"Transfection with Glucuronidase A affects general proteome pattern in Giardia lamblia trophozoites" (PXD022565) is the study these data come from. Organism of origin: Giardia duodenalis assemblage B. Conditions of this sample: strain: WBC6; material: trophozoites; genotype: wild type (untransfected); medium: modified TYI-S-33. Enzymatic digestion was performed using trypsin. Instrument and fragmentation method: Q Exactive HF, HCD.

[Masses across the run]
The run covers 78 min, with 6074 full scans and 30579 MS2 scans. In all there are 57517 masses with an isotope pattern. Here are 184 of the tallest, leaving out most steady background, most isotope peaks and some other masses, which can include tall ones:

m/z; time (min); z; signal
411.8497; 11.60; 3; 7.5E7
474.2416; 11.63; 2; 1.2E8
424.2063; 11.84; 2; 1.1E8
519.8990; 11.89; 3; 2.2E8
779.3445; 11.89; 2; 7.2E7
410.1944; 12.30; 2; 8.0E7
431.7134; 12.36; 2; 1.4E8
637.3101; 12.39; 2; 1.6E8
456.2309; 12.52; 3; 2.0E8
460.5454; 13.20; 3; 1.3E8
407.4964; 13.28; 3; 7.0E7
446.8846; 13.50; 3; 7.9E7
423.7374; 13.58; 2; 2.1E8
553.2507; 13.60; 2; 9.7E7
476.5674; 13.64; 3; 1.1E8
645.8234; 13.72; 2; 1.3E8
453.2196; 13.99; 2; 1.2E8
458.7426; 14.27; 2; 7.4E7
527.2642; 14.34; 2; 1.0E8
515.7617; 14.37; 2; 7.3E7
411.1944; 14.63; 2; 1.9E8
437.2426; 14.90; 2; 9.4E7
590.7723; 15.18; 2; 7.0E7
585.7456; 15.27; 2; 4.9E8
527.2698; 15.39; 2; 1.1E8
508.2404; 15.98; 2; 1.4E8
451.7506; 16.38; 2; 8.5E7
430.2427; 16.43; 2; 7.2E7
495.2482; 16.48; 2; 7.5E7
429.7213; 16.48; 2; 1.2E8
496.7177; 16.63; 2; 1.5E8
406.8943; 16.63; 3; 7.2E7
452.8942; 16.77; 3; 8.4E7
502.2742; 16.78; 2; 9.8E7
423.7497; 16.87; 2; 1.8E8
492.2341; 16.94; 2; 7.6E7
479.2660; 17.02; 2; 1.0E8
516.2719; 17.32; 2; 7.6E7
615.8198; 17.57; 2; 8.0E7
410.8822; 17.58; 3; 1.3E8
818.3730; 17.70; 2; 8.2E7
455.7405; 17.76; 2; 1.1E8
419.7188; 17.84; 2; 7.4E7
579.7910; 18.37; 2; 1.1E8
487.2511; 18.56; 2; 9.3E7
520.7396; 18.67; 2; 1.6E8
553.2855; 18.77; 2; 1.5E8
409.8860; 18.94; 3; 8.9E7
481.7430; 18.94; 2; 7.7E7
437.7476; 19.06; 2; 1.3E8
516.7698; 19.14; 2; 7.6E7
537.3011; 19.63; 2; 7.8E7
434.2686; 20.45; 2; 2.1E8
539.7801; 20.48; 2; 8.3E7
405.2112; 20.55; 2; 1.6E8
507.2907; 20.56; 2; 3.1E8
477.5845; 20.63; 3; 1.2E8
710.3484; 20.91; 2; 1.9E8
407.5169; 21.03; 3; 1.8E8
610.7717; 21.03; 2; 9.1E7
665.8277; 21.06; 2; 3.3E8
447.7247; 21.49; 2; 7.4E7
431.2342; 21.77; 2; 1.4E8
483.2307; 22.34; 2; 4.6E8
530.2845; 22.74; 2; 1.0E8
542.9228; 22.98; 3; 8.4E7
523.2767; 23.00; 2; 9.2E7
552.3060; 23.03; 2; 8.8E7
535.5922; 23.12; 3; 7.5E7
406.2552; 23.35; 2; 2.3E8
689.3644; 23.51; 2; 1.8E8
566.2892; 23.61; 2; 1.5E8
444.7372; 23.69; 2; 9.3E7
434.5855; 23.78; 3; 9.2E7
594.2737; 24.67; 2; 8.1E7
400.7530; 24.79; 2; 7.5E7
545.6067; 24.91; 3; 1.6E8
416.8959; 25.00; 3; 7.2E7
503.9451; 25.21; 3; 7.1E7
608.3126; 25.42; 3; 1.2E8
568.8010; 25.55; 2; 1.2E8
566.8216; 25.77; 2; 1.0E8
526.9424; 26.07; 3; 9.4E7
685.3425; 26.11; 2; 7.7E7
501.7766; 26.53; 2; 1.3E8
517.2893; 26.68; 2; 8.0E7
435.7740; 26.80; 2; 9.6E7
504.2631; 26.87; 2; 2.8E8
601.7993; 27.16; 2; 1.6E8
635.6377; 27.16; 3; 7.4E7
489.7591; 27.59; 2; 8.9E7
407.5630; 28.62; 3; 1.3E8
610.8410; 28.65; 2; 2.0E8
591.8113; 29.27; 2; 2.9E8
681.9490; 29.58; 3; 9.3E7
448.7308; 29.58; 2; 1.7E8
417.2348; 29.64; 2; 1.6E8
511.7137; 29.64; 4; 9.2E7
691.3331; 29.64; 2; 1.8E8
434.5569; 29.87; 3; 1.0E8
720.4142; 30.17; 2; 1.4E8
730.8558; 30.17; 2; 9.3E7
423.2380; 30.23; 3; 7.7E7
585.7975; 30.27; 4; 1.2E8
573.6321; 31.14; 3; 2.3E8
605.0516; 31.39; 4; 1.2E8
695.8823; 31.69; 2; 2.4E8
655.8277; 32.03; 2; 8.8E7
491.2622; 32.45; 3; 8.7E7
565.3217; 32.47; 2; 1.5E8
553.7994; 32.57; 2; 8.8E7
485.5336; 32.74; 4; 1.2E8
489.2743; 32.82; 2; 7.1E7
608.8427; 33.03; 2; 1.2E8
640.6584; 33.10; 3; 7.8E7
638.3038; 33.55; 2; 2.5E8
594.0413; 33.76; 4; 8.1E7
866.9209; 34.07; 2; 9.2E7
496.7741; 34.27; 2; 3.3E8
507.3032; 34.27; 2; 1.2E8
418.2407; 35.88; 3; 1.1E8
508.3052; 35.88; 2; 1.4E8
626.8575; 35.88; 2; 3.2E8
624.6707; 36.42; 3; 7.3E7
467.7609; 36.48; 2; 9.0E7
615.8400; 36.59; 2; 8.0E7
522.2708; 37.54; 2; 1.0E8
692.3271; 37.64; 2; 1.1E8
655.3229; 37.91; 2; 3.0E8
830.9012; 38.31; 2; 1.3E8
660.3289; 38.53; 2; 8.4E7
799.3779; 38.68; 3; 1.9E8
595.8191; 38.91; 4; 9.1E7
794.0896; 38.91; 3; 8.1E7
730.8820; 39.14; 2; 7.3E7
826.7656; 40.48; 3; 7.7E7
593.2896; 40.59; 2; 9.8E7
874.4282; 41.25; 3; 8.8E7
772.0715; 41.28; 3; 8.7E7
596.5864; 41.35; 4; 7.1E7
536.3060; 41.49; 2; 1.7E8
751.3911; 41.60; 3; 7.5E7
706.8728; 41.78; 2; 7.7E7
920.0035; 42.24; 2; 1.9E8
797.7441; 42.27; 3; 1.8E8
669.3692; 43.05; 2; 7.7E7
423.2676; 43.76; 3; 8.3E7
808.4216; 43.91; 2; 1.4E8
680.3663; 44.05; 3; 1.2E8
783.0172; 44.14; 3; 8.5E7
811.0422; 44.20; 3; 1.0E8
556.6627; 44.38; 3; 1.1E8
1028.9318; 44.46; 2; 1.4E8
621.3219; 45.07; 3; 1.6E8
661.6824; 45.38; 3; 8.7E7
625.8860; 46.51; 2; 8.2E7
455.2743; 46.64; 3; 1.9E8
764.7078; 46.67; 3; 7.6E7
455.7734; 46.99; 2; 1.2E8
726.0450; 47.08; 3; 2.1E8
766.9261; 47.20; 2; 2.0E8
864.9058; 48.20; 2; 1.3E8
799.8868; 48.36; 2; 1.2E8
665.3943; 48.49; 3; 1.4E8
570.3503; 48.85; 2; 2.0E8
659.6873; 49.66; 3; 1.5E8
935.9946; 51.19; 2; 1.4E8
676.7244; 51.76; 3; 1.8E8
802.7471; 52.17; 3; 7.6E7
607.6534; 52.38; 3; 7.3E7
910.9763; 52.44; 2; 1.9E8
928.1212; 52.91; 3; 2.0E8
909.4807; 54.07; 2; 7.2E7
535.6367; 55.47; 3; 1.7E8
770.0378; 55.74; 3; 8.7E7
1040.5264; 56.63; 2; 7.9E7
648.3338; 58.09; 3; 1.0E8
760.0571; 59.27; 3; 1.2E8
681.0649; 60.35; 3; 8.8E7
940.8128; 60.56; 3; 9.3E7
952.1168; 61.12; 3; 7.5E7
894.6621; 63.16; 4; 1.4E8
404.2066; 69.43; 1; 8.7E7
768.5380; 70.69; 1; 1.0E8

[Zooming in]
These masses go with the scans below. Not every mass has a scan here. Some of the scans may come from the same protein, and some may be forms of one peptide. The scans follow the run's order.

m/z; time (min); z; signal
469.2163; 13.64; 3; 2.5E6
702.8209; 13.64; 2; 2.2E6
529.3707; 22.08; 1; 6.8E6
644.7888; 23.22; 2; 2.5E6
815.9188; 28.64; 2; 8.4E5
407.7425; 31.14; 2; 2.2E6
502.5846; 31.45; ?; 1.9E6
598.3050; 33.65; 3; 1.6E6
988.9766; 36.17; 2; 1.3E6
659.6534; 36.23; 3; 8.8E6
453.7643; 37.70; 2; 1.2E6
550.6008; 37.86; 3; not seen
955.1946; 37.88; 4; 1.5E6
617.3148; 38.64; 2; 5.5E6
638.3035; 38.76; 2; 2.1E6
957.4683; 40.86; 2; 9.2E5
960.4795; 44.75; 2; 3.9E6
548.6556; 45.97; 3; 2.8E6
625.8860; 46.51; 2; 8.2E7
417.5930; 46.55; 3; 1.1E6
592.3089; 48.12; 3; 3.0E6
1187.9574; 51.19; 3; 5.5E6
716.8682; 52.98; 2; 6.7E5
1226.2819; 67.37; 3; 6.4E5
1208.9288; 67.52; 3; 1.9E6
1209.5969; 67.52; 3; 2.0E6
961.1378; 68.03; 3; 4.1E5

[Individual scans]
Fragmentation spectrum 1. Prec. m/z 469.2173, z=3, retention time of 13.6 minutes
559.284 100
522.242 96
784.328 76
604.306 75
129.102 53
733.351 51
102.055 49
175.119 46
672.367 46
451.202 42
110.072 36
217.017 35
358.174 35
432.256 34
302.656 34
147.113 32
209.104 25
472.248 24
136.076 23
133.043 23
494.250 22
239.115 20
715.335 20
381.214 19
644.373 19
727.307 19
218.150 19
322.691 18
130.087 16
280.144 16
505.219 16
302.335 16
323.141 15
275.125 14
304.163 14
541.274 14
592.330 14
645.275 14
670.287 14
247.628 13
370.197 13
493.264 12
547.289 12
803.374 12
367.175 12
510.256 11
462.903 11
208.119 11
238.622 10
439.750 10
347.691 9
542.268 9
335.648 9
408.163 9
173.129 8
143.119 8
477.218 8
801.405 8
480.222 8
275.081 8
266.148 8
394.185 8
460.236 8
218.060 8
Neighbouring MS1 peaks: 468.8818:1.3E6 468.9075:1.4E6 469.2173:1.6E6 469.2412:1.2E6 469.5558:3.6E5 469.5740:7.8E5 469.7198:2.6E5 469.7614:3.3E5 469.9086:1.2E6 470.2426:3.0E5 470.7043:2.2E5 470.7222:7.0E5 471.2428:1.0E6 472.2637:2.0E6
Ions assigned: 147.113 y1; 218.150 y2; 381.214 y3; 510.256 y4; 670.287 y5; 335.648 y5 2+; 727.307 y6; 784.328 y7; 209.104 b2; 280.144 b3; 394.185 b4; 451.202 b5; 522.242 b6; 129.102 y1-H2O; 130.087 y1-NH3; 505.219 b6-NH3; 494.250 a6; 275.081 int(GGC[Carbamidomethyl]); 102.055 Imm-E; 110.072 Imm-H; 133.043 Imm-C(cam); 136.076 Imm-Y
Top candidate: AHANGAVGGC[Carbamidomethyl]EYAK at M+1 (0.99)

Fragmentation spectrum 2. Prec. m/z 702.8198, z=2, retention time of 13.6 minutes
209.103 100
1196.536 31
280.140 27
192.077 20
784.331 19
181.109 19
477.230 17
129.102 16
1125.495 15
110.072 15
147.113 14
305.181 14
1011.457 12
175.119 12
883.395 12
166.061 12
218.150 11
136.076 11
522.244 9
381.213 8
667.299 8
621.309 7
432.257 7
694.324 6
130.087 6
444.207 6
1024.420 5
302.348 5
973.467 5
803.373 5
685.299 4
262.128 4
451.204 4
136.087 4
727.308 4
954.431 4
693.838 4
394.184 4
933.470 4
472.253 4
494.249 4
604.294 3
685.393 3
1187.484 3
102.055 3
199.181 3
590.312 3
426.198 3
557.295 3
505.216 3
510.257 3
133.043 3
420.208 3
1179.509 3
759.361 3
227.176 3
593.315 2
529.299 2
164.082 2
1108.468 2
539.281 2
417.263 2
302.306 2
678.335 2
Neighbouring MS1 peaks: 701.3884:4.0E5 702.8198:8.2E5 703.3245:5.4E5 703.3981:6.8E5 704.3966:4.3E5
Ions assigned: 147.113 y1; 218.150 y2; 381.213 y3; 510.257 y4; 727.308 y6; 784.331 y7; 883.395 y8; 954.431 y9; 1011.457 y10; 1125.495 y11; 1196.536 y12; 667.299 y13 2+; 209.103 b2; 280.140 b3; 394.184 b4; 451.204 b5; 522.244 b6; 621.309 b7; 678.335 b8; 1024.420 b11; 1187.484 b12; 129.102 y1-H2O; 130.087 y1-NH3; 1108.468 y11-NH3; 1179.509 y12-NH3; 262.128 b3-H2O; 505.216 b6-NH3; 181.109 a2; 494.249 a6; 593.315 a7; 102.055 Imm-E; 110.072 Imm-H; 133.043 Imm-C(cam); 136.076 Imm-Y
Top candidate: AHANGAVGGC[Carbamidomethyl]EYAK (0.99)

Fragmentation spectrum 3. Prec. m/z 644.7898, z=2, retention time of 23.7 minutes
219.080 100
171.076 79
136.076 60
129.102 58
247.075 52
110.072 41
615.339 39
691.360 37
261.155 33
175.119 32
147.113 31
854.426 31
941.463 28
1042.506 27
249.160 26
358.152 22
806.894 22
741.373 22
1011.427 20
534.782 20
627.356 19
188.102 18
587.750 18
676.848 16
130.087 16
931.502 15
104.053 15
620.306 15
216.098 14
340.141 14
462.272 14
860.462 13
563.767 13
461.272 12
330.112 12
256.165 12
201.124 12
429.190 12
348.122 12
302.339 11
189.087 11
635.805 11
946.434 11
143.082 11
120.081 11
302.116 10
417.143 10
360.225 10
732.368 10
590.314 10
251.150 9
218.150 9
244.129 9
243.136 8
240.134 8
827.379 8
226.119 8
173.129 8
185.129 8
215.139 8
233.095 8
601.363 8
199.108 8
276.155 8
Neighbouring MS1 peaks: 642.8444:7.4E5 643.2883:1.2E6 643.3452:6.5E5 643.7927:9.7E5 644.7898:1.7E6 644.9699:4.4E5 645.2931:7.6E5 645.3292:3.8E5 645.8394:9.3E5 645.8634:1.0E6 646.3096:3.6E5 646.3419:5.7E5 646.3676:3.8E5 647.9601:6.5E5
Ions assigned: 147.113 y1; 261.155 y2; 360.225 y3; 461.272 y4; 590.314 y5; 691.360 y6; 854.426 y7; 941.463 y8; 1042.506 y9; 247.075 b2; 348.122 b3; 129.102 y1-H2O; 130.087 y1-NH3; 244.129 y2-NH3; 330.112 b3-H2O; 417.143 b4-H2O; 219.080 a2; 104.053 Imm-M; 136.076 Imm-Y
Top candidate: DMTSYTETVNK (0.99)

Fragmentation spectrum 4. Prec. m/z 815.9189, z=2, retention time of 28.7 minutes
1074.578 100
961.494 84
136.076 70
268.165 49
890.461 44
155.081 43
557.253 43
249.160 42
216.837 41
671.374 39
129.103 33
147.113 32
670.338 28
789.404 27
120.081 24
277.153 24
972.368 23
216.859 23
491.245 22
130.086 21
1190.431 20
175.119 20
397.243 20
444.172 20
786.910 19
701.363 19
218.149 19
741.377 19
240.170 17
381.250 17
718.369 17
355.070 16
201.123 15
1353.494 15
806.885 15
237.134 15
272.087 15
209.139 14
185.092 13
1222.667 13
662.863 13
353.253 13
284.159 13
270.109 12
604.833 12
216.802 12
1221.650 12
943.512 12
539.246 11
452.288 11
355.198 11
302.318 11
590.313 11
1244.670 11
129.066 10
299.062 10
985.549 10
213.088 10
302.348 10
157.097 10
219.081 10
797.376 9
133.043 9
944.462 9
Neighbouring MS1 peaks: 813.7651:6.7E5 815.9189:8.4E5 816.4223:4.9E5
Ions assigned: 147.113 y1; 491.245 y4; 590.313 y5; 718.369 y6; 789.404 y7; 890.461 y8; 961.494 y9; 1074.578 y10; 1244.670 y12; 671.374 y13 2+; 444.172 b5; 557.253 b6; 670.338 b7; 741.377 b8; 129.103 y1-H2O; 130.086 y1-NH3; 944.462 y9-NH3; 662.863 y13-NH3 2+; 272.087 b3-H2O; 539.246 b6-H2O; 155.081 int(PG); 185.092 int(DP-CO); 213.088 int(DP); 268.165 int(PGI); 270.109 int(DPG); 381.250 int(PGII); 452.288 int(PGIIA)
Top candidate: SSDPGIIATAQVNTEK (0.99)

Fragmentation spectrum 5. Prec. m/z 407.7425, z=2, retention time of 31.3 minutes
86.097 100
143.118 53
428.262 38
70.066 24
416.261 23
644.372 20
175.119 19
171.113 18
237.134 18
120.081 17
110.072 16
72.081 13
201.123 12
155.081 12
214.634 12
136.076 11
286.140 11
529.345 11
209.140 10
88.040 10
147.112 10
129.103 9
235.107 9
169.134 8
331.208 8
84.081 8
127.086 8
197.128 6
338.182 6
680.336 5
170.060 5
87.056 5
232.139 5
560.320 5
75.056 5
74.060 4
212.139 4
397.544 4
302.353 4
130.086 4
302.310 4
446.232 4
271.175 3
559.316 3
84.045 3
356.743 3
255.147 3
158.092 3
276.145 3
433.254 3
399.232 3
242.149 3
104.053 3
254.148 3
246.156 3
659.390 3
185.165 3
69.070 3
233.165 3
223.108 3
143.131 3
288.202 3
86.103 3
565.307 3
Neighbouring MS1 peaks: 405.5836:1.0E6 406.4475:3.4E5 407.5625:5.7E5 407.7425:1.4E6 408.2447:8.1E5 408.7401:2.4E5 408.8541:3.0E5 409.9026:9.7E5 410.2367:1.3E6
Ions assigned: 175.119 y1; 288.202 y2; 416.261 y4; 529.345 y5; 644.372 y6; 171.113 b2; 286.140 b3; 158.092 y1-NH3; 271.175 y2-NH3; 143.118 a2; 399.232 precursor-NH3 2+; 242.149 int(IGA); 86.097 Imm-L/I; 88.040 Imm-D
Top candidate: GIDIGAIR (0.70)
Likely interfering peptide: HVTINDLPVGR/3 at m/z 407.56, with 232.139 y2; 237.134 b2; 331.208 y3; 338.182 b3; 428.262 y4; 565.307 b5; 680.336 b6

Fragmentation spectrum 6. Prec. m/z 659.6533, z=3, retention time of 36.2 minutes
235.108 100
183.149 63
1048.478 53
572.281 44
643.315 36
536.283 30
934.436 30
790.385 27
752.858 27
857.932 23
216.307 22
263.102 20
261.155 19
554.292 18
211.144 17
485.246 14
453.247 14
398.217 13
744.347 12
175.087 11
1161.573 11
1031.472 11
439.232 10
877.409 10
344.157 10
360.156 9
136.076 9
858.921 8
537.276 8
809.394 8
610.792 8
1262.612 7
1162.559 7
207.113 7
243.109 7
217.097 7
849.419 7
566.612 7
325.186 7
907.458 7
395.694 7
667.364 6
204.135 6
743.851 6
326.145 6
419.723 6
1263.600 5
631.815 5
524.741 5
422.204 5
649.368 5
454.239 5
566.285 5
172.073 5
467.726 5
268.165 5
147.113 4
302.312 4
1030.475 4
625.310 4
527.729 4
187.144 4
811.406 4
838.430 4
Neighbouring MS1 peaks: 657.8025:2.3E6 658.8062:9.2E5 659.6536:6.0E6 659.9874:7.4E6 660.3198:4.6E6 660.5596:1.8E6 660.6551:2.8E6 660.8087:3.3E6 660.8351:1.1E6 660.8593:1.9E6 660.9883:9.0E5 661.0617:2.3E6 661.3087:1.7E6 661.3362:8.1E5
Ions assigned: 147.113 y1; 204.135 y2; 261.155 y3; 398.217 y4; 485.246 y5; 572.281 y6; 643.315 y7; 790.385 y8; 395.694 y8 2+; 877.409 y9; 934.436 y10; 467.726 y10 2+; 1048.478 y11; 524.741 y11 2+; 1161.573 y12; 1262.612 y13; 631.815 y13 2+; 752.858 y16 2+; 809.394 y17 2+; 857.932 y18 2+; 263.102 b2; 360.156 b3; 625.310 y7-H2O; 1030.475 y11-H2O; 1031.472 y11-NH3; 743.851 y16-H2O 2+; 744.347 y16-NH3 2+; 849.419 y18-NH3 2+; 235.108 a2; 172.073 int(NG); 183.149 int(PI-CO); 211.144 int(PI); 243.109 int(GGQ); 268.165 int(PIG); 325.186 int(PIGG); 344.157 int(GGQT); 453.247 int(PIGGQ); 554.292 int(PIGGQT)
Top candidate: DFPIGGQTINGSFASSHGGK (0.99)

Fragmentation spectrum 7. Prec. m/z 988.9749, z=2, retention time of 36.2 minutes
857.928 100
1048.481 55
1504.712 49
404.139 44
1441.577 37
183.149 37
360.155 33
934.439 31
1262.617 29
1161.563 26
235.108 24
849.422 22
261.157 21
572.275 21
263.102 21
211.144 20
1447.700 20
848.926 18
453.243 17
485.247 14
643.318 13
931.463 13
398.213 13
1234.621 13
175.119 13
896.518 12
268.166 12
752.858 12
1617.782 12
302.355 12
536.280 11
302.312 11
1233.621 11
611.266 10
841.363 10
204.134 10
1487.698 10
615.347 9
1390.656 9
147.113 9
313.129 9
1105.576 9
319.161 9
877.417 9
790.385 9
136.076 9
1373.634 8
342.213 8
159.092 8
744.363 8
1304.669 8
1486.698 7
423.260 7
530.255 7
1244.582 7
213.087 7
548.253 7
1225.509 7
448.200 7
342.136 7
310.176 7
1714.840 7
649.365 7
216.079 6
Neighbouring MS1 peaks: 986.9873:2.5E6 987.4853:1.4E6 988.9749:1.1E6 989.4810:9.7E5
The same neutral mass as scan 6, in a different charge state and at about the same time. Recurring here: that scan's y8, y9, y10, y11, y12, y13, y16 2+ and y18 2+.
Ions assigned: 147.113 y1; 204.134 y2; 261.157 y3; 398.213 y4; 485.247 y5; 572.275 y6; 643.318 y7; 790.385 y8; 877.417 y9; 934.439 y10; 1048.481 y11; 1161.563 y12; 1262.617 y13; 1390.656 y14; 1447.700 y15; 1504.712 y16; 752.858 y16 2+; 1617.782 y17; 1714.840 y18; 857.928 y18 2+; 931.463 y19 2+; 263.102 b2; 360.155 b3; 530.255 b5; 1373.634 y14-NH3; 1486.698 y16-H2O; 1487.698 y16-NH3; 848.926 y18-H2O 2+; 849.422 y18-NH3 2+; 235.108 a2; 183.149 int(PI-CO); 211.144 int(PI); 268.166 int(PIG); 453.243 int(PIGGQ)
Top candidate: DFPIGGQTINGSFASSHGGK (0.99)

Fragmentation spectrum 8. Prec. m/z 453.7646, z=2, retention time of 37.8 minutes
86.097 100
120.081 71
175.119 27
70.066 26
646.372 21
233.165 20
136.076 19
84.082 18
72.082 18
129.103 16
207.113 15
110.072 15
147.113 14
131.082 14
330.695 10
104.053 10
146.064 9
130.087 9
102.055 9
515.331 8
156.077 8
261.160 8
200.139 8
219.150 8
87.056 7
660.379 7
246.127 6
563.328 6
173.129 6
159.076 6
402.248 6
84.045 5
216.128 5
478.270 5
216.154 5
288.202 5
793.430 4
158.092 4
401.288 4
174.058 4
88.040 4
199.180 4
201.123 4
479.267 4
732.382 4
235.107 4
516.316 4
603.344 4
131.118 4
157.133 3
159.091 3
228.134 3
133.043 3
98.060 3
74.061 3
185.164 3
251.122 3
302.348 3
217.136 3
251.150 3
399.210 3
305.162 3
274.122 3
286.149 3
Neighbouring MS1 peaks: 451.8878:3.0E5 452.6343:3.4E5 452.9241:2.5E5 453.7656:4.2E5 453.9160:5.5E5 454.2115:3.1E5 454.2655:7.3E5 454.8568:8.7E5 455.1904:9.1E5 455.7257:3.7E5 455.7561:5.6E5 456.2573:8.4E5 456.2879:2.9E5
Ions assigned: 175.119 y1; 402.248 y3; 515.331 y4; 646.372 y5; 261.160 b2; 158.092 y1-NH3; 286.149 y2-NH3; 233.165 a2; 200.139 int(VQ-CO); 228.134 int(VQ); 72.082 Imm-V; 84.045 Imm-Q-NH3; 86.097 Imm-L/I; 104.053 Imm-M; 120.081 Imm-F
Top candidate: LFMLVQR (0.99)

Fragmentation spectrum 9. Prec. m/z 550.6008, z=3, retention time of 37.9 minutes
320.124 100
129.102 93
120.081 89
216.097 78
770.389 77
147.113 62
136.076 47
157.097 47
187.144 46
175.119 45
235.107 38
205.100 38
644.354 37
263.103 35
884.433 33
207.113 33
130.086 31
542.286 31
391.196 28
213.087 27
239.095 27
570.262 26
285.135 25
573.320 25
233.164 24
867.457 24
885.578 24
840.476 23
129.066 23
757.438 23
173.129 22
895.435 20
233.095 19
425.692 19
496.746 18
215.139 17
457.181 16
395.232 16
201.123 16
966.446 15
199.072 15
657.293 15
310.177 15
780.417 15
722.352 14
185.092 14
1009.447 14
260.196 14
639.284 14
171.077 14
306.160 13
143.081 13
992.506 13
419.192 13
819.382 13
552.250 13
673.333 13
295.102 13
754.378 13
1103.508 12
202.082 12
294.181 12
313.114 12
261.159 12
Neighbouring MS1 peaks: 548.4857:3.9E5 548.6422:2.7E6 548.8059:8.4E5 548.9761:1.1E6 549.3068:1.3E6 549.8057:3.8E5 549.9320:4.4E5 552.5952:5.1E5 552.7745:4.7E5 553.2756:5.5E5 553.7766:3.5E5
Ions assigned: 147.113 y1; 310.177 y2; 780.417 y6; 895.435 y7; 992.506 y8; 496.746 y8 2+; 285.135 b2; 457.181 b4; 570.262 b5; 657.293 b6; 129.102 y1-H2O; 130.086 y1-NH3; 552.250 b5-H2O; 639.284 b6-H2O; 320.124 int(FDG); 120.081 Imm-F; 136.076 Imm-Y
Top candidate: HFDGLSPDEVELYK at M+1 (0.99)

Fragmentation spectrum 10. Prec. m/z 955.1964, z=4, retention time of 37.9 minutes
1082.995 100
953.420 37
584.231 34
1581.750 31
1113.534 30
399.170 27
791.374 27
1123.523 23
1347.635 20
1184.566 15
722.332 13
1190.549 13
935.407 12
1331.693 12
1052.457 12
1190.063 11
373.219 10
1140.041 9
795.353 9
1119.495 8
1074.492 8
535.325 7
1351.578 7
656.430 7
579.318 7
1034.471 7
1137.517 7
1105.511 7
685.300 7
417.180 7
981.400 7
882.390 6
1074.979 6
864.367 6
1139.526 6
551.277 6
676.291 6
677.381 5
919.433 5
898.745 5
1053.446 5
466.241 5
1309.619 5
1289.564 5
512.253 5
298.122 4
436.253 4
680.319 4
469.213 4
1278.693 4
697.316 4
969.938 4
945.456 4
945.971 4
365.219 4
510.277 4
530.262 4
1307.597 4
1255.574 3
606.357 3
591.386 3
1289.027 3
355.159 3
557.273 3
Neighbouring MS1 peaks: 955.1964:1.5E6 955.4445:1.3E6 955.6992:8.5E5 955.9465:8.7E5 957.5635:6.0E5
Ions assigned: 373.219 y3; 510.277 y4; 1113.534 y10; 557.273 y10 2+; 1184.566 y11; 1347.635 y12; 1581.750 y14; 791.374 y14 2+; 969.938 y17 2+; 1034.471 y18 2+; 1082.995 y19 2+; 722.332 y19 3+; 1139.526 y20 2+; 1190.063 y21 2+; 1255.574 y22 2+; 898.745 y24 3+; 365.219 b4; 535.325 b6; 606.357 b7; 1123.523 b12; 1307.597 b14; 1074.492 y19-NH3 2+; 1105.511 b12-H2O; 355.159 int(PEQ); 417.180 int(PSMT); 436.253 int(PPGLA); 530.262 int(PSMTL); 551.277 int(PPGLAD); 584.231 int(PEQND)
Top candidate: VAPPGLADEDSAPSMTLPEQNDPHYAPYNTGAHPTR at M+1 (0.90)

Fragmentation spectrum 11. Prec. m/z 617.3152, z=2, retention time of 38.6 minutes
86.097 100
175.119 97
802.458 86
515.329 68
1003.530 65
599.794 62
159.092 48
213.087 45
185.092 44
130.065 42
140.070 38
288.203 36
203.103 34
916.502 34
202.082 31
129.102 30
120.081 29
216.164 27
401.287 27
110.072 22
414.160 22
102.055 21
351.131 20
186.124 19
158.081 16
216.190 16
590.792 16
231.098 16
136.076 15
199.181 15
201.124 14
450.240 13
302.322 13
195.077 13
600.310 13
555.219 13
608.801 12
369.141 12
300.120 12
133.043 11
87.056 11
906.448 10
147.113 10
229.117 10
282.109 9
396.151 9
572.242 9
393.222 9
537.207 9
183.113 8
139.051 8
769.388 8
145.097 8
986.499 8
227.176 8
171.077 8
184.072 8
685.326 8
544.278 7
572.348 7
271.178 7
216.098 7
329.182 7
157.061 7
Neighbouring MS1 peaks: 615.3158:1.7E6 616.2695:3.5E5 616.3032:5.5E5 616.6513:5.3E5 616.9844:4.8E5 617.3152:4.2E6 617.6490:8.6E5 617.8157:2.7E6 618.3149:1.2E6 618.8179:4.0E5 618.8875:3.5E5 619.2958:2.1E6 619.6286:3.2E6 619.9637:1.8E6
Ions assigned: 175.119 y1; 288.203 y2; 401.287 y3; 515.329 y4; 802.458 y6; 916.502 y7; 1003.530 y8; 231.098 b2; 271.178 y2-NH3; 393.222 y6-NH3 2+; 450.240 y7-NH3 2+; 986.499 y8-NH3; 544.278 y9-NH3 2+; 213.087 b2-H2O; 300.120 b3-H2O; 414.160 b4-H2O; 102.055 a1; 203.103 a2; 608.801 precursor-NH3 2+; 184.072 int(SN-H2O); 199.181 int(LI-CO); 202.082 int(SN); 216.098 int(TN); 227.176 int(LI); 329.182 int(TNL); 86.097 Imm-L/I; 87.056 Imm-N; 159.092 Imm-W
Top candidate: ETSNWTNLIR (0.99)

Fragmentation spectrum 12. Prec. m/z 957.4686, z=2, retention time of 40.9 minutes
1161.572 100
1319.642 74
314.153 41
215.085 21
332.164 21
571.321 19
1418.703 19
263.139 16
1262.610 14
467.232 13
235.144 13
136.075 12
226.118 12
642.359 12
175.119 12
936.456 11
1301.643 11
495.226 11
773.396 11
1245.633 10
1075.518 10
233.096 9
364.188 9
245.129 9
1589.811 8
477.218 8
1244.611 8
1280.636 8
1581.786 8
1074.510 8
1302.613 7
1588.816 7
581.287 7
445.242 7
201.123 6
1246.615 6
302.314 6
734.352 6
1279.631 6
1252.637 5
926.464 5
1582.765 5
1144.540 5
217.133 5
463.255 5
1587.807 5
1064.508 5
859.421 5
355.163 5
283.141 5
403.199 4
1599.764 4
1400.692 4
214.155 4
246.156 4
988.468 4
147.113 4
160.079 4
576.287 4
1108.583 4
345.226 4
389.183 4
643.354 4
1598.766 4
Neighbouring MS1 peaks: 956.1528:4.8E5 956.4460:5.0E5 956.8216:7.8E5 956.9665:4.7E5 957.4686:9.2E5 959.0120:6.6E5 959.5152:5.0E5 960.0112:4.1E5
Ions assigned: 175.119 y1; 246.156 y2; 345.226 y3; 571.321 y5; 642.359 y6; 773.396 y7; 936.456 y8; 1064.508 y9; 1161.572 y10; 581.287 y10 2+; 1262.610 y11; 1319.642 y12; 1418.703 y13; 1581.786 y14; 233.096 b2; 332.164 b3; 495.226 b4; 1144.540 y10-NH3; 1244.611 y11-H2O; 1301.643 y12-H2O; 1302.613 y12-NH3; 1400.692 y13-H2O; 215.085 b2-H2O; 314.153 b3-H2O; 477.218 b4-H2O; 576.287 b5-H2O; 734.352 b7-H2O; 467.232 a4; 201.123 int(TV); 226.118 int(PQ); 235.144 int(VY-CO); 263.139 int(VY); 364.188 int(TVY); 389.183 int(PQY); 463.255 int(TVYV); 136.075 Imm-Y
Top candidate: MTVYVGTPQYMAPEVAR at M+1 (0.99)

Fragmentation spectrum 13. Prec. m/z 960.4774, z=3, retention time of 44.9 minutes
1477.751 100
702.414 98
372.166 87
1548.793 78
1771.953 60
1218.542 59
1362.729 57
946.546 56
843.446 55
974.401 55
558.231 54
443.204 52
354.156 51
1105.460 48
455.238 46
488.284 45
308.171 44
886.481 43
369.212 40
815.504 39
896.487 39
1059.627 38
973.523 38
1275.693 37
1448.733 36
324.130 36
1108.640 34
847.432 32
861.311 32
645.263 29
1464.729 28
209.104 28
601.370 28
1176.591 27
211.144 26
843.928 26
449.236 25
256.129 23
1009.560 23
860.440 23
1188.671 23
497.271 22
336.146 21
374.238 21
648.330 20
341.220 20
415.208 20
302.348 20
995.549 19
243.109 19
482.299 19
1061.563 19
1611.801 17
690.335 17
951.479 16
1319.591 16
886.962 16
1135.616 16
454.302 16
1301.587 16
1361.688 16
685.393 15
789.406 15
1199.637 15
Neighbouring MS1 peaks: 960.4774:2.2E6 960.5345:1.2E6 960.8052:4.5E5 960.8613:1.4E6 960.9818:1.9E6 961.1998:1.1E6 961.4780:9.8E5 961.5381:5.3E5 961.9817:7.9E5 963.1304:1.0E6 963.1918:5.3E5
Ions assigned: nothing assigned
Top candidate: no reliable match
A peptide near this m/z would explain some peaks: IPSAIQSQAIVPIISGKDTIAQAQSGTGK/3 at m/z 960.53, with 211.144 b2; 369.212 b4; 449.236 y5; 482.299 b5; 648.330 y7; 847.432 y9; 896.487 b9; 1061.563 y11; 1108.640 b11; 1176.591 y12; 1448.733 y15; 1771.953 y18

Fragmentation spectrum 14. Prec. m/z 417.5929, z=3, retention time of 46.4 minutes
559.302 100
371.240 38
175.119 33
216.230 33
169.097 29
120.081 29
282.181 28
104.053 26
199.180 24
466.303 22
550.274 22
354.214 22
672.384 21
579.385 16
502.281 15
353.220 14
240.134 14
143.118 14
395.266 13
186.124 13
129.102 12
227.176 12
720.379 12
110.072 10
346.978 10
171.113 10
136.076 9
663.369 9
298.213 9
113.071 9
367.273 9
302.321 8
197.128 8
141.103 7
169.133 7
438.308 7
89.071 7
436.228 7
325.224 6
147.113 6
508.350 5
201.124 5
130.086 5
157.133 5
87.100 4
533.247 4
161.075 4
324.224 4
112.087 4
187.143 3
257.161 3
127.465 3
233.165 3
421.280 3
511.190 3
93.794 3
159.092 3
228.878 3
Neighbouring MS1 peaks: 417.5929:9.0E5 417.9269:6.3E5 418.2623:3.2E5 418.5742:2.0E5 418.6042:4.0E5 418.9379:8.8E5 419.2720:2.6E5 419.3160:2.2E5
Ions assigned: 175.119 y1; 371.240 y3; 186.124 y3 2+; 502.281 y4; 559.302 y5; 672.384 y6; 227.176 b2; 298.213 b3; 395.266 b4; 466.303 b5; 579.385 b6; 257.161 y2-NH3; 354.214 y3-NH3; 199.180 a2; 367.273 a4; 438.308 a5; 141.103 int(AP-CO); 143.118 int(IG-CO); 169.097 int(AP); 169.133 int(PV-CO); 171.113 int(IG); 197.128 int(PV); 240.134 int(APA); 282.181 int(IAP); 353.220 int(IAPA); 104.053 Imm-M; 112.087 Imm-R-NH3
Top candidate: IIAPALIGMPVR (0.99)

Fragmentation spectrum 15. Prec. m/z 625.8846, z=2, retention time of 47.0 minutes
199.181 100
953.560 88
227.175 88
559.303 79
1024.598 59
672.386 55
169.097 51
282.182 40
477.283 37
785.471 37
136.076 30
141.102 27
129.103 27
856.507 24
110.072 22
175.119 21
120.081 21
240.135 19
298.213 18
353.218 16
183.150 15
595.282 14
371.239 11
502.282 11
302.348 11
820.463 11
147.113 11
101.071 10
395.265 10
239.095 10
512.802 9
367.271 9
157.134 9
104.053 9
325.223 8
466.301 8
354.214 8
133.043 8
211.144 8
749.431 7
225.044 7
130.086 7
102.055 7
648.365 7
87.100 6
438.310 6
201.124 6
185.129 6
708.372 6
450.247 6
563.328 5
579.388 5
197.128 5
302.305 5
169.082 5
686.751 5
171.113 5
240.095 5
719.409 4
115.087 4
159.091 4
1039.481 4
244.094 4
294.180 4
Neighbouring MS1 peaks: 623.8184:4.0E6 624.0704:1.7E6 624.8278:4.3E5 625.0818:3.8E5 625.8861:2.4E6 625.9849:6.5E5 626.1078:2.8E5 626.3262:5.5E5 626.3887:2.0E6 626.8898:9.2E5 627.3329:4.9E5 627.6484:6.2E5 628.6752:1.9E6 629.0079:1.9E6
The same neutral mass as scan 14, at another charge. The peaks in common include that scan's b4, b5, b6, y1, y3, y4, y5 and y6.
Ions assigned: 175.119 y1; 371.239 y3; 502.282 y4; 559.303 y5; 672.386 y6; 785.471 y7; 856.507 y8; 953.560 y9; 477.283 y9 2+; 1024.598 y10; 512.802 y10 2+; 227.175 b2; 298.213 b3; 395.265 b4; 466.301 b5; 579.388 b6; 354.214 y3-NH3; 199.181 a2; 367.271 a4; 438.310 a5; 141.102 int(AP-CO); 157.134 int(IA-CO); 169.097 int(AP); 171.113 int(IG); 185.129 int(IA); 197.128 int(PV); 240.135 int(APA); 282.182 int(IAP); 353.218 int(IAPA); 104.053 Imm-M
Top candidate: IIAPALIGMPVR (0.99)

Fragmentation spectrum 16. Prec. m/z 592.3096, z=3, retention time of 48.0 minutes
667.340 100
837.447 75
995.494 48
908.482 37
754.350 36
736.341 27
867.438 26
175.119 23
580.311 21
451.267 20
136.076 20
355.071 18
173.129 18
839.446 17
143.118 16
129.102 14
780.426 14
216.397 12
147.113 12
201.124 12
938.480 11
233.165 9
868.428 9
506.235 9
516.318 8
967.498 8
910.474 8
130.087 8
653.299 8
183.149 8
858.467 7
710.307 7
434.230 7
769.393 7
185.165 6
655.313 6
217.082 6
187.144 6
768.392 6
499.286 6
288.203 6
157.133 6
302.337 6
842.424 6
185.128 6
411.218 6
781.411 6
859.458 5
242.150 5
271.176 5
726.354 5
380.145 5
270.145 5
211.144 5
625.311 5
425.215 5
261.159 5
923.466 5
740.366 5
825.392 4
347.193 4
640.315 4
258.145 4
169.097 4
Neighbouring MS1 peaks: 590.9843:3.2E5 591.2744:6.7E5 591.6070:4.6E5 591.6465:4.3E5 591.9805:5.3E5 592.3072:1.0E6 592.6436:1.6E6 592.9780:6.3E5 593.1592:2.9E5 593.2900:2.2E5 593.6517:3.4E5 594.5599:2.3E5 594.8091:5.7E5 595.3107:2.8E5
Ions assigned: 175.119 y1; 288.203 y2; 451.267 y3; 580.311 y4; 667.340 y5; 780.426 y6; 837.447 y7; 908.482 y8; 506.235 b4; 653.299 b5; 754.350 b6; 867.438 b7; 938.480 b8; 995.494 b9; 271.176 y2-NH3; 736.341 b6-H2O; 425.215 b7-H2O 2+; 625.311 a5; 726.354 a6; 839.446 a7; 910.474 a8; 967.498 a9; 157.133 int(LA-CO); 173.129 int(IS-CO); 185.128 int(LA); 201.124 int(IS); 217.082 int(SE); 242.150 int(LAG); 258.145 int(GIS); 380.145 int(SEY); 136.076 Imm-Y
Top candidate: YRGEFTLAGISEYIR (0.99)

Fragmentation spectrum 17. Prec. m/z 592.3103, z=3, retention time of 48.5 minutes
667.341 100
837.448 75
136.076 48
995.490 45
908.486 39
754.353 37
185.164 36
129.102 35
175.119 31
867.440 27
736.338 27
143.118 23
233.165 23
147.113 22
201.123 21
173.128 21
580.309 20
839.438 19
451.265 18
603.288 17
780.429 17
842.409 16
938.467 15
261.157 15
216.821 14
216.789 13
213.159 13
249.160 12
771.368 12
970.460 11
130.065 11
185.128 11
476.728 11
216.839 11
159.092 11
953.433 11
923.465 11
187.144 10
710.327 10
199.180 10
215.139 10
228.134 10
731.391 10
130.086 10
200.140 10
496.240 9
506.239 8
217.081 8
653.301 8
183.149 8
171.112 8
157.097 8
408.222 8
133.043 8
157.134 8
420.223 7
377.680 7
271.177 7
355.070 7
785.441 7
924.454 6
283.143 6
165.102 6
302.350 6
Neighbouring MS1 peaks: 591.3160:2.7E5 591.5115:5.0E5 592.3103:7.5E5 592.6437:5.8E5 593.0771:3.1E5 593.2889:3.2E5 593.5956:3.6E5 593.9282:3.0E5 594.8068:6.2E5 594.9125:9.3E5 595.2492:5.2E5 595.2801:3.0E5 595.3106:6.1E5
The same precursor as scan 16 and at about the same time. Shared peaks include that scan's b9, y1, y3, y4, y5, y6, y7 and y8.
Ions assigned: 175.119 y1; 451.265 y3; 580.309 y4; 667.341 y5; 780.429 y6; 837.448 y7; 908.486 y8; 506.239 b4; 653.301 b5; 754.353 b6; 377.680 b6 2+; 867.440 b7; 938.467 b8; 995.490 b9; 271.177 y2-NH3; 736.338 b6-H2O; 839.438 a7; 143.118 int(GI-CO); 157.134 int(LA-CO); 171.112 int(GI); 173.128 int(IS-CO); 185.128 int(LA); 187.144 int(TL-CO); 201.123 int(IS); 215.139 int(TL); 217.081 int(SE); 136.076 Imm-Y
Top candidate: YRGEFTLAGISEYIR (0.99)

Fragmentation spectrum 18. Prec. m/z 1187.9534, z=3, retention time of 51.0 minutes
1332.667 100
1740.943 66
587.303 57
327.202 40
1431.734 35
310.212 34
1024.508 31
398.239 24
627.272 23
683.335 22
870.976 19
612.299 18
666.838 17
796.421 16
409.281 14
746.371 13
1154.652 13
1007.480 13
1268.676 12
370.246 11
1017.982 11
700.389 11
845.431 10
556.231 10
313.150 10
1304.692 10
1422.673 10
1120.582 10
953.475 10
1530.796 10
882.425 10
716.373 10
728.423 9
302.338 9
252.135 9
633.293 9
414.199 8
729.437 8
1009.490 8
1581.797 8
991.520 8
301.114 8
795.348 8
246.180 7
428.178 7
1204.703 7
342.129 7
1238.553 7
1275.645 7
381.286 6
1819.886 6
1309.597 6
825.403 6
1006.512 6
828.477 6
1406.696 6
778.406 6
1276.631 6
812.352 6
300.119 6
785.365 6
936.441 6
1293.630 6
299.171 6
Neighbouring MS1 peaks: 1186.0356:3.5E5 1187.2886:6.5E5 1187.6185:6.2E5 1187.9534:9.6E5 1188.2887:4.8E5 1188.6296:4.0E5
Ions assigned: 246.180 y2; 587.303 y5; 700.389 y6; 828.477 y7; 1120.582 y9; 1332.667 y11; 666.838 y11 2+; 1431.734 y12; 716.373 y12 2+; 1530.796 y13; 1740.943 y15; 870.976 y15 2+; 1268.676 y24 2+; 1581.797 y30 2+; 327.202 b3; 398.239 b4; 825.403 b8; 953.475 b9; 1024.508 b10; 1293.630 b13; 1819.886 b19; 936.441 b9-NH3; 1006.512 b10-H2O; 1007.480 b10-NH3; 1275.645 b13-H2O; 1276.631 b13-NH3; 370.246 a4; 300.119 int(PSD); 301.114 int(GGDA); 310.212 int(PLV); 342.129 int(PDE); 409.281 int(PLVV); 428.178 int(PSDQ); 627.272 int(PSDQQA); 746.371 int(PDEYKI)
Top candidate: LVNAPSDQQAPATIGGDALPLVVPDEYKIPDEVK at M+2 (0.90)

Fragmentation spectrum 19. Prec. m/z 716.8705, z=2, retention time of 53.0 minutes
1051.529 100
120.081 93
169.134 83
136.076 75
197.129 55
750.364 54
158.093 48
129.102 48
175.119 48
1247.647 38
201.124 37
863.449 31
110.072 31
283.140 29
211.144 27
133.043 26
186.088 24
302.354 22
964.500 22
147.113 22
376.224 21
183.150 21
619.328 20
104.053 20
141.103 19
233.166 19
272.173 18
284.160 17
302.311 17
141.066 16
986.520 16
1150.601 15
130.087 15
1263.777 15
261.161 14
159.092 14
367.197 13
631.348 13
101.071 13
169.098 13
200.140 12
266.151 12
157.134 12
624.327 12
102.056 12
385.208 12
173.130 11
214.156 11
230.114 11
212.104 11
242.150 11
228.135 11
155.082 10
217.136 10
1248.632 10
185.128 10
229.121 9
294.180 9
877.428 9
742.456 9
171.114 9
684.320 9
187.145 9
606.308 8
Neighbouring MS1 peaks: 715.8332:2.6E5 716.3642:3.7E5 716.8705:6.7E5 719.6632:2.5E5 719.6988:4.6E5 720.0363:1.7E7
Ions assigned: 175.119 y1; 619.328 y5; 750.364 y6; 863.449 y7; 964.500 y8; 1051.529 y9; 1150.601 y10; 1247.647 y11; 624.327 y11 2+; 186.088 b2; 283.140 b3; 158.093 a2; 266.151 int(PVS-H2O); 284.160 int(PVS); 385.208 int(PVST); 102.056 Imm-E; 104.053 Imm-M
Top candidate: NAPVSTIMAEIMR (0.99)

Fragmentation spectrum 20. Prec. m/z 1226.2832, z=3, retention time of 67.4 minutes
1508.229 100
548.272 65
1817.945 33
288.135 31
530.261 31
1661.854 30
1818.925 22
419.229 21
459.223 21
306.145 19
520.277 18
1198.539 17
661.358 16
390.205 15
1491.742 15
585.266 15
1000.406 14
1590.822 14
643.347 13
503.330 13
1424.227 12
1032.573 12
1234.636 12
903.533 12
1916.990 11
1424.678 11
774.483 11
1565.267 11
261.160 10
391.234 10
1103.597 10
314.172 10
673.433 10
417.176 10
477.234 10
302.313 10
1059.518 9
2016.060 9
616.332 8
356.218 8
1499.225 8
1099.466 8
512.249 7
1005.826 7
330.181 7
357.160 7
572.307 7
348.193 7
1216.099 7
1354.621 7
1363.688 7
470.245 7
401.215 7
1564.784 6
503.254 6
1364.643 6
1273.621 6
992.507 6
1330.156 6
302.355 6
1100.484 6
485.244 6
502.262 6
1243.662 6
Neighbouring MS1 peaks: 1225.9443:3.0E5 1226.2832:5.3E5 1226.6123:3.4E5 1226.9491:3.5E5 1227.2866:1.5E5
Ions assigned: 503.330 y4; 673.433 y6; 774.483 y7; 903.533 y8; 1032.573 y9; 1103.597 y10; 1234.636 y11; 1363.688 y12; 1491.742 y13; 1590.822 y14; 1661.854 y15; 1817.945 y17; 1916.990 y18; 2016.060 y19; 1216.099 y23 2+; 1273.621 y24 2+; 1330.156 y25 2+; 1508.229 y29 2+; 1564.784 y30 2+; 306.145 b3; 419.229 b4; 548.272 b5; 661.358 b6; 1499.225 y29-H2O 2+; 288.135 b3-H2O; 401.215 b4-H2O; 530.261 b5-H2O; 643.347 b6-H2O; 391.234 a4; 520.277 a5; 261.160 int(FL); 314.172 int(DVV); 330.181 int(SFL-H2O); 348.193 int(SFL); 356.218 int(LEI); 357.160 int(PAGM); 390.205 int(FLE); 470.245 int(PAGML); 477.234 int(SFLE); 585.266 int(PAGMLD)
Top candidate: ASFLEIPAGMLDENGDVVGVAVQEMAEETGISLKR at M+1 (0.99)

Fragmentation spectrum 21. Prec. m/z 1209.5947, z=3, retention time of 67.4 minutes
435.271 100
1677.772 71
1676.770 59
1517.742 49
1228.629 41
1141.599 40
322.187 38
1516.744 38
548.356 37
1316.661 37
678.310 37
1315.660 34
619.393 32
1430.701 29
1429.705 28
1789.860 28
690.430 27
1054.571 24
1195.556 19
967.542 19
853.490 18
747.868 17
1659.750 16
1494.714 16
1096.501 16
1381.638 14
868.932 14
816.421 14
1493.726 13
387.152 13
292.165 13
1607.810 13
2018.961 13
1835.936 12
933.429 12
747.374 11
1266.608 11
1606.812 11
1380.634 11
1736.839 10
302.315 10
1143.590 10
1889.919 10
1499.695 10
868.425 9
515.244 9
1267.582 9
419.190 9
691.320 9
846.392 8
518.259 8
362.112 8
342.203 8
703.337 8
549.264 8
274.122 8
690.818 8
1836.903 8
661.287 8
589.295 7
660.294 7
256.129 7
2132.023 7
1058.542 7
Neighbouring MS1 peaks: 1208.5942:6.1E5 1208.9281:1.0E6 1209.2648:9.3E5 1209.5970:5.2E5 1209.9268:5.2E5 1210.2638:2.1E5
Ions assigned: 322.187 y2; 435.271 y3; 548.356 y4; 619.393 y5; 690.430 y6; 853.490 y7; 967.542 y8; 1054.571 y9; 1141.599 y10; 1228.629 y11; 1315.660 y12; 1429.705 y13; 1516.744 y14; 1676.770 y15; 1789.860 y16; 292.165 b2; 549.264 b4; 678.310 b5; 846.392 b7; 933.429 b8; 1096.501 b9; 1195.556 b10; 1266.608 b11; 1381.638 b12; 691.320 b12 2+; 1494.714 b13; 747.868 b13 2+; 1607.810 b14; 1736.839 b15; 868.932 b15 2+; 1835.936 b16; 1499.695 y14-NH3; 1659.750 y15-NH3; 660.294 b5-H2O; 661.287 b5-NH3; 256.129 int(PAS); 274.122 int(IC[Carbamidomethyl]); 342.203 int(N[Deamidated]II); 362.112 int(C[Carbamidomethyl]SN); 387.152 int(QEE); 419.190 int(PASY); 515.244 int(KQEE); 518.259 int(PASYV); 589.295 int(PASYVA); 1316.661 y12 isotope; 1430.701 y13 isotope; 1517.742 y14 isotope; 1677.772 y15 isotope
Top candidate: YKQEEPASYVAN[Deamidated]IIEVIC[Carbamidomethyl]SNSSSSNYAAILFR at M+2 (0.75); or YKQEEPASYVANIIEVIC[Carbamidomethyl]SNSSSSNYAAILFR at M+3 (0.15)

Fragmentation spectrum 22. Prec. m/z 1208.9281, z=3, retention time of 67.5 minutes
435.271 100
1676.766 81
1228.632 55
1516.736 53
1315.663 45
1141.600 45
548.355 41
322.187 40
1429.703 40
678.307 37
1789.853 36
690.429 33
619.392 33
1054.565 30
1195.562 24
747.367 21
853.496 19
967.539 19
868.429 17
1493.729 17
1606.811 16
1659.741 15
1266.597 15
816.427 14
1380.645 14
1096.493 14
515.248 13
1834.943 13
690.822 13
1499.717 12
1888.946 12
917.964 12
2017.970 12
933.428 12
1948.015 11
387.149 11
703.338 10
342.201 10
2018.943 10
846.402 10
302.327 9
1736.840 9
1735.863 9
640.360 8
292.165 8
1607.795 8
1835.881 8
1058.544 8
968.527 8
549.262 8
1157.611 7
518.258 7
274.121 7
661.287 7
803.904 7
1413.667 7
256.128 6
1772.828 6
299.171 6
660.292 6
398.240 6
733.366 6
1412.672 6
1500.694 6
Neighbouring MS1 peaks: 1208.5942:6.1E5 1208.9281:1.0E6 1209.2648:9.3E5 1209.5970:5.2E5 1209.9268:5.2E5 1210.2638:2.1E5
Ions assigned: 322.187 y2; 435.271 y3; 548.355 y4; 619.392 y5; 690.429 y6; 853.496 y7; 967.539 y8; 1054.565 y9; 1141.600 y10; 1228.632 y11; 1315.663 y12; 1429.703 y13; 1516.736 y14; 1676.766 y15; 1789.853 y16; 1888.946 y17; 2017.970 y18; 292.165 b2; 549.262 b4; 678.307 b5; 846.402 b7; 933.428 b8; 1096.493 b9; 1195.562 b10; 1266.597 b11; 1380.645 b12; 690.822 b12 2+; 1493.729 b13; 747.367 b13 2+; 1606.811 b14; 803.904 b14 2+; 1735.863 b15; 868.429 b15 2+; 1834.943 b16; 917.964 b16 2+; 1948.015 b17; 1412.672 y13-NH3; 1499.717 y14-NH3; 1659.741 y15-NH3; 1772.828 y16-NH3; 660.292 b5-H2O; 661.287 b5-NH3; 256.128 int(PAS); 274.121 int(IC[Carbamidomethyl]); 299.171 int(ANI); 342.201 int(IEV); 387.149 int(QEE); 398.240 int(VANI); 515.248 int(KQEE); 518.258 int(PASYV); 1413.667 y13-NH3 isotope
Top candidate: YKQEEPASYVANIIEVIC[Carbamidomethyl]SNSSSSNYAAILFR at M+1 (0.99)

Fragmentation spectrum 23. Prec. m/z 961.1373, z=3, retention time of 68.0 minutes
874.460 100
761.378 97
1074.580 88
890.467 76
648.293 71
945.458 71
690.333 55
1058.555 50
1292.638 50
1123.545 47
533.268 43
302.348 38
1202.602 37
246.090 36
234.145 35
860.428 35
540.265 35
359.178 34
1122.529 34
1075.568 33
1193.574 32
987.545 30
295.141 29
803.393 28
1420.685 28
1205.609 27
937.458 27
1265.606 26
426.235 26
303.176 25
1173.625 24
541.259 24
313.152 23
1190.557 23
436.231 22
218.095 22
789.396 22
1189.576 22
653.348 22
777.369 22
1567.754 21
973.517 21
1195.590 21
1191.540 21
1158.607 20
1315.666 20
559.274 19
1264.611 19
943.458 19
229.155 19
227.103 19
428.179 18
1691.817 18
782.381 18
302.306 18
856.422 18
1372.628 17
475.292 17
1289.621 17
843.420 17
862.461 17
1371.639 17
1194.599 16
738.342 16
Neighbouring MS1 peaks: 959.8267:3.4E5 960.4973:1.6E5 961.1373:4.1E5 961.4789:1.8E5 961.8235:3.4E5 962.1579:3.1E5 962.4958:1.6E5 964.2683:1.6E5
Ions assigned: 303.176 y3; 533.268 y5; 648.293 y6; 761.378 y7; 874.460 y8; 987.545 y9; 1074.580 y10; 1691.817 y16; 559.274 b6; 803.393 b8; 1189.576 b12; 428.179 b5-H2O; 541.259 b6-H2O; 856.422 b9-H2O; 943.458 b10-H2O
Top candidate: DGTTALMLASEVGC[Carbamidomethyl]TEAVSLLLDTEAGR at M+1 (0.90)

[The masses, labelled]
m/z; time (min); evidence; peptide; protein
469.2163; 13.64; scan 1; AHANGAVGGC[Carbamidomethyl]EYAK at M+1; -
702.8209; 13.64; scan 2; AHANGAVGGC[Carbamidomethyl]EYAK; -
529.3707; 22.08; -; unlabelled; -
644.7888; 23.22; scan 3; DMTSYTETVNK; -
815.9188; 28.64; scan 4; SSDPGIIATAQVNTEK; -
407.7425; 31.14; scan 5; GIDIGAIR (uncertain); -
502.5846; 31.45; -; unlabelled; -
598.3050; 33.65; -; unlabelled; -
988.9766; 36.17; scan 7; DFPIGGQTINGSFASSHGGK; -
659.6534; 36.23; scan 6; DFPIGGQTINGSFASSHGGK; -
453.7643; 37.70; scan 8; LFMLVQR; -
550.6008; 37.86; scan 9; HFDGLSPDEVELYK at M+1; -
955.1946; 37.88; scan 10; VAPPGLADEDSAPSMTLPEQNDPHYAPYNTGAHPTR at M+1; -
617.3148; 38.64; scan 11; ETSNWTNLIR; -
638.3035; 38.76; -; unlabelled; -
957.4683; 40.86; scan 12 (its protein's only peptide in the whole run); MTVYVGTPQYMAPEVAR at M+1; non-specific serine/threonine protein kinase (A0A132NTK3) (rests on one peptide)
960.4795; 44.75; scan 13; unlabelled; -
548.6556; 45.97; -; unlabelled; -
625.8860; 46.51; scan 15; IIAPALIGMPVR; -
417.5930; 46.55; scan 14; IIAPALIGMPVR; -
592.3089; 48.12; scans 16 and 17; YRGEFTLAGISEYIR; -
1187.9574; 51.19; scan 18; LVNAPSDQQAPATIGGDALPLVVPDEYKIPDEVK at M+2; -
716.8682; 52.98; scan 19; NAPVSTIMAEIMR; -
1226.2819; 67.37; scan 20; ASFLEIPAGMLDENGDVVGVAVQEMAEETGISLKR at M+1; -
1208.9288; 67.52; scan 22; YKQEEPASYVANIIEVIC[Carbamidomethyl]SNSSSSNYAAILFR at M+1; -
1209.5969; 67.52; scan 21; YKQEEPASYVAN[Deamidated]IIEVIC[Carbamidomethyl]SNSSSSNYAAILFR at M+2 (uncertain); -
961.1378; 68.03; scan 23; DGTTALMLASEVGC[Carbamidomethyl]TEAVSLLLDTEAGR at M+1; -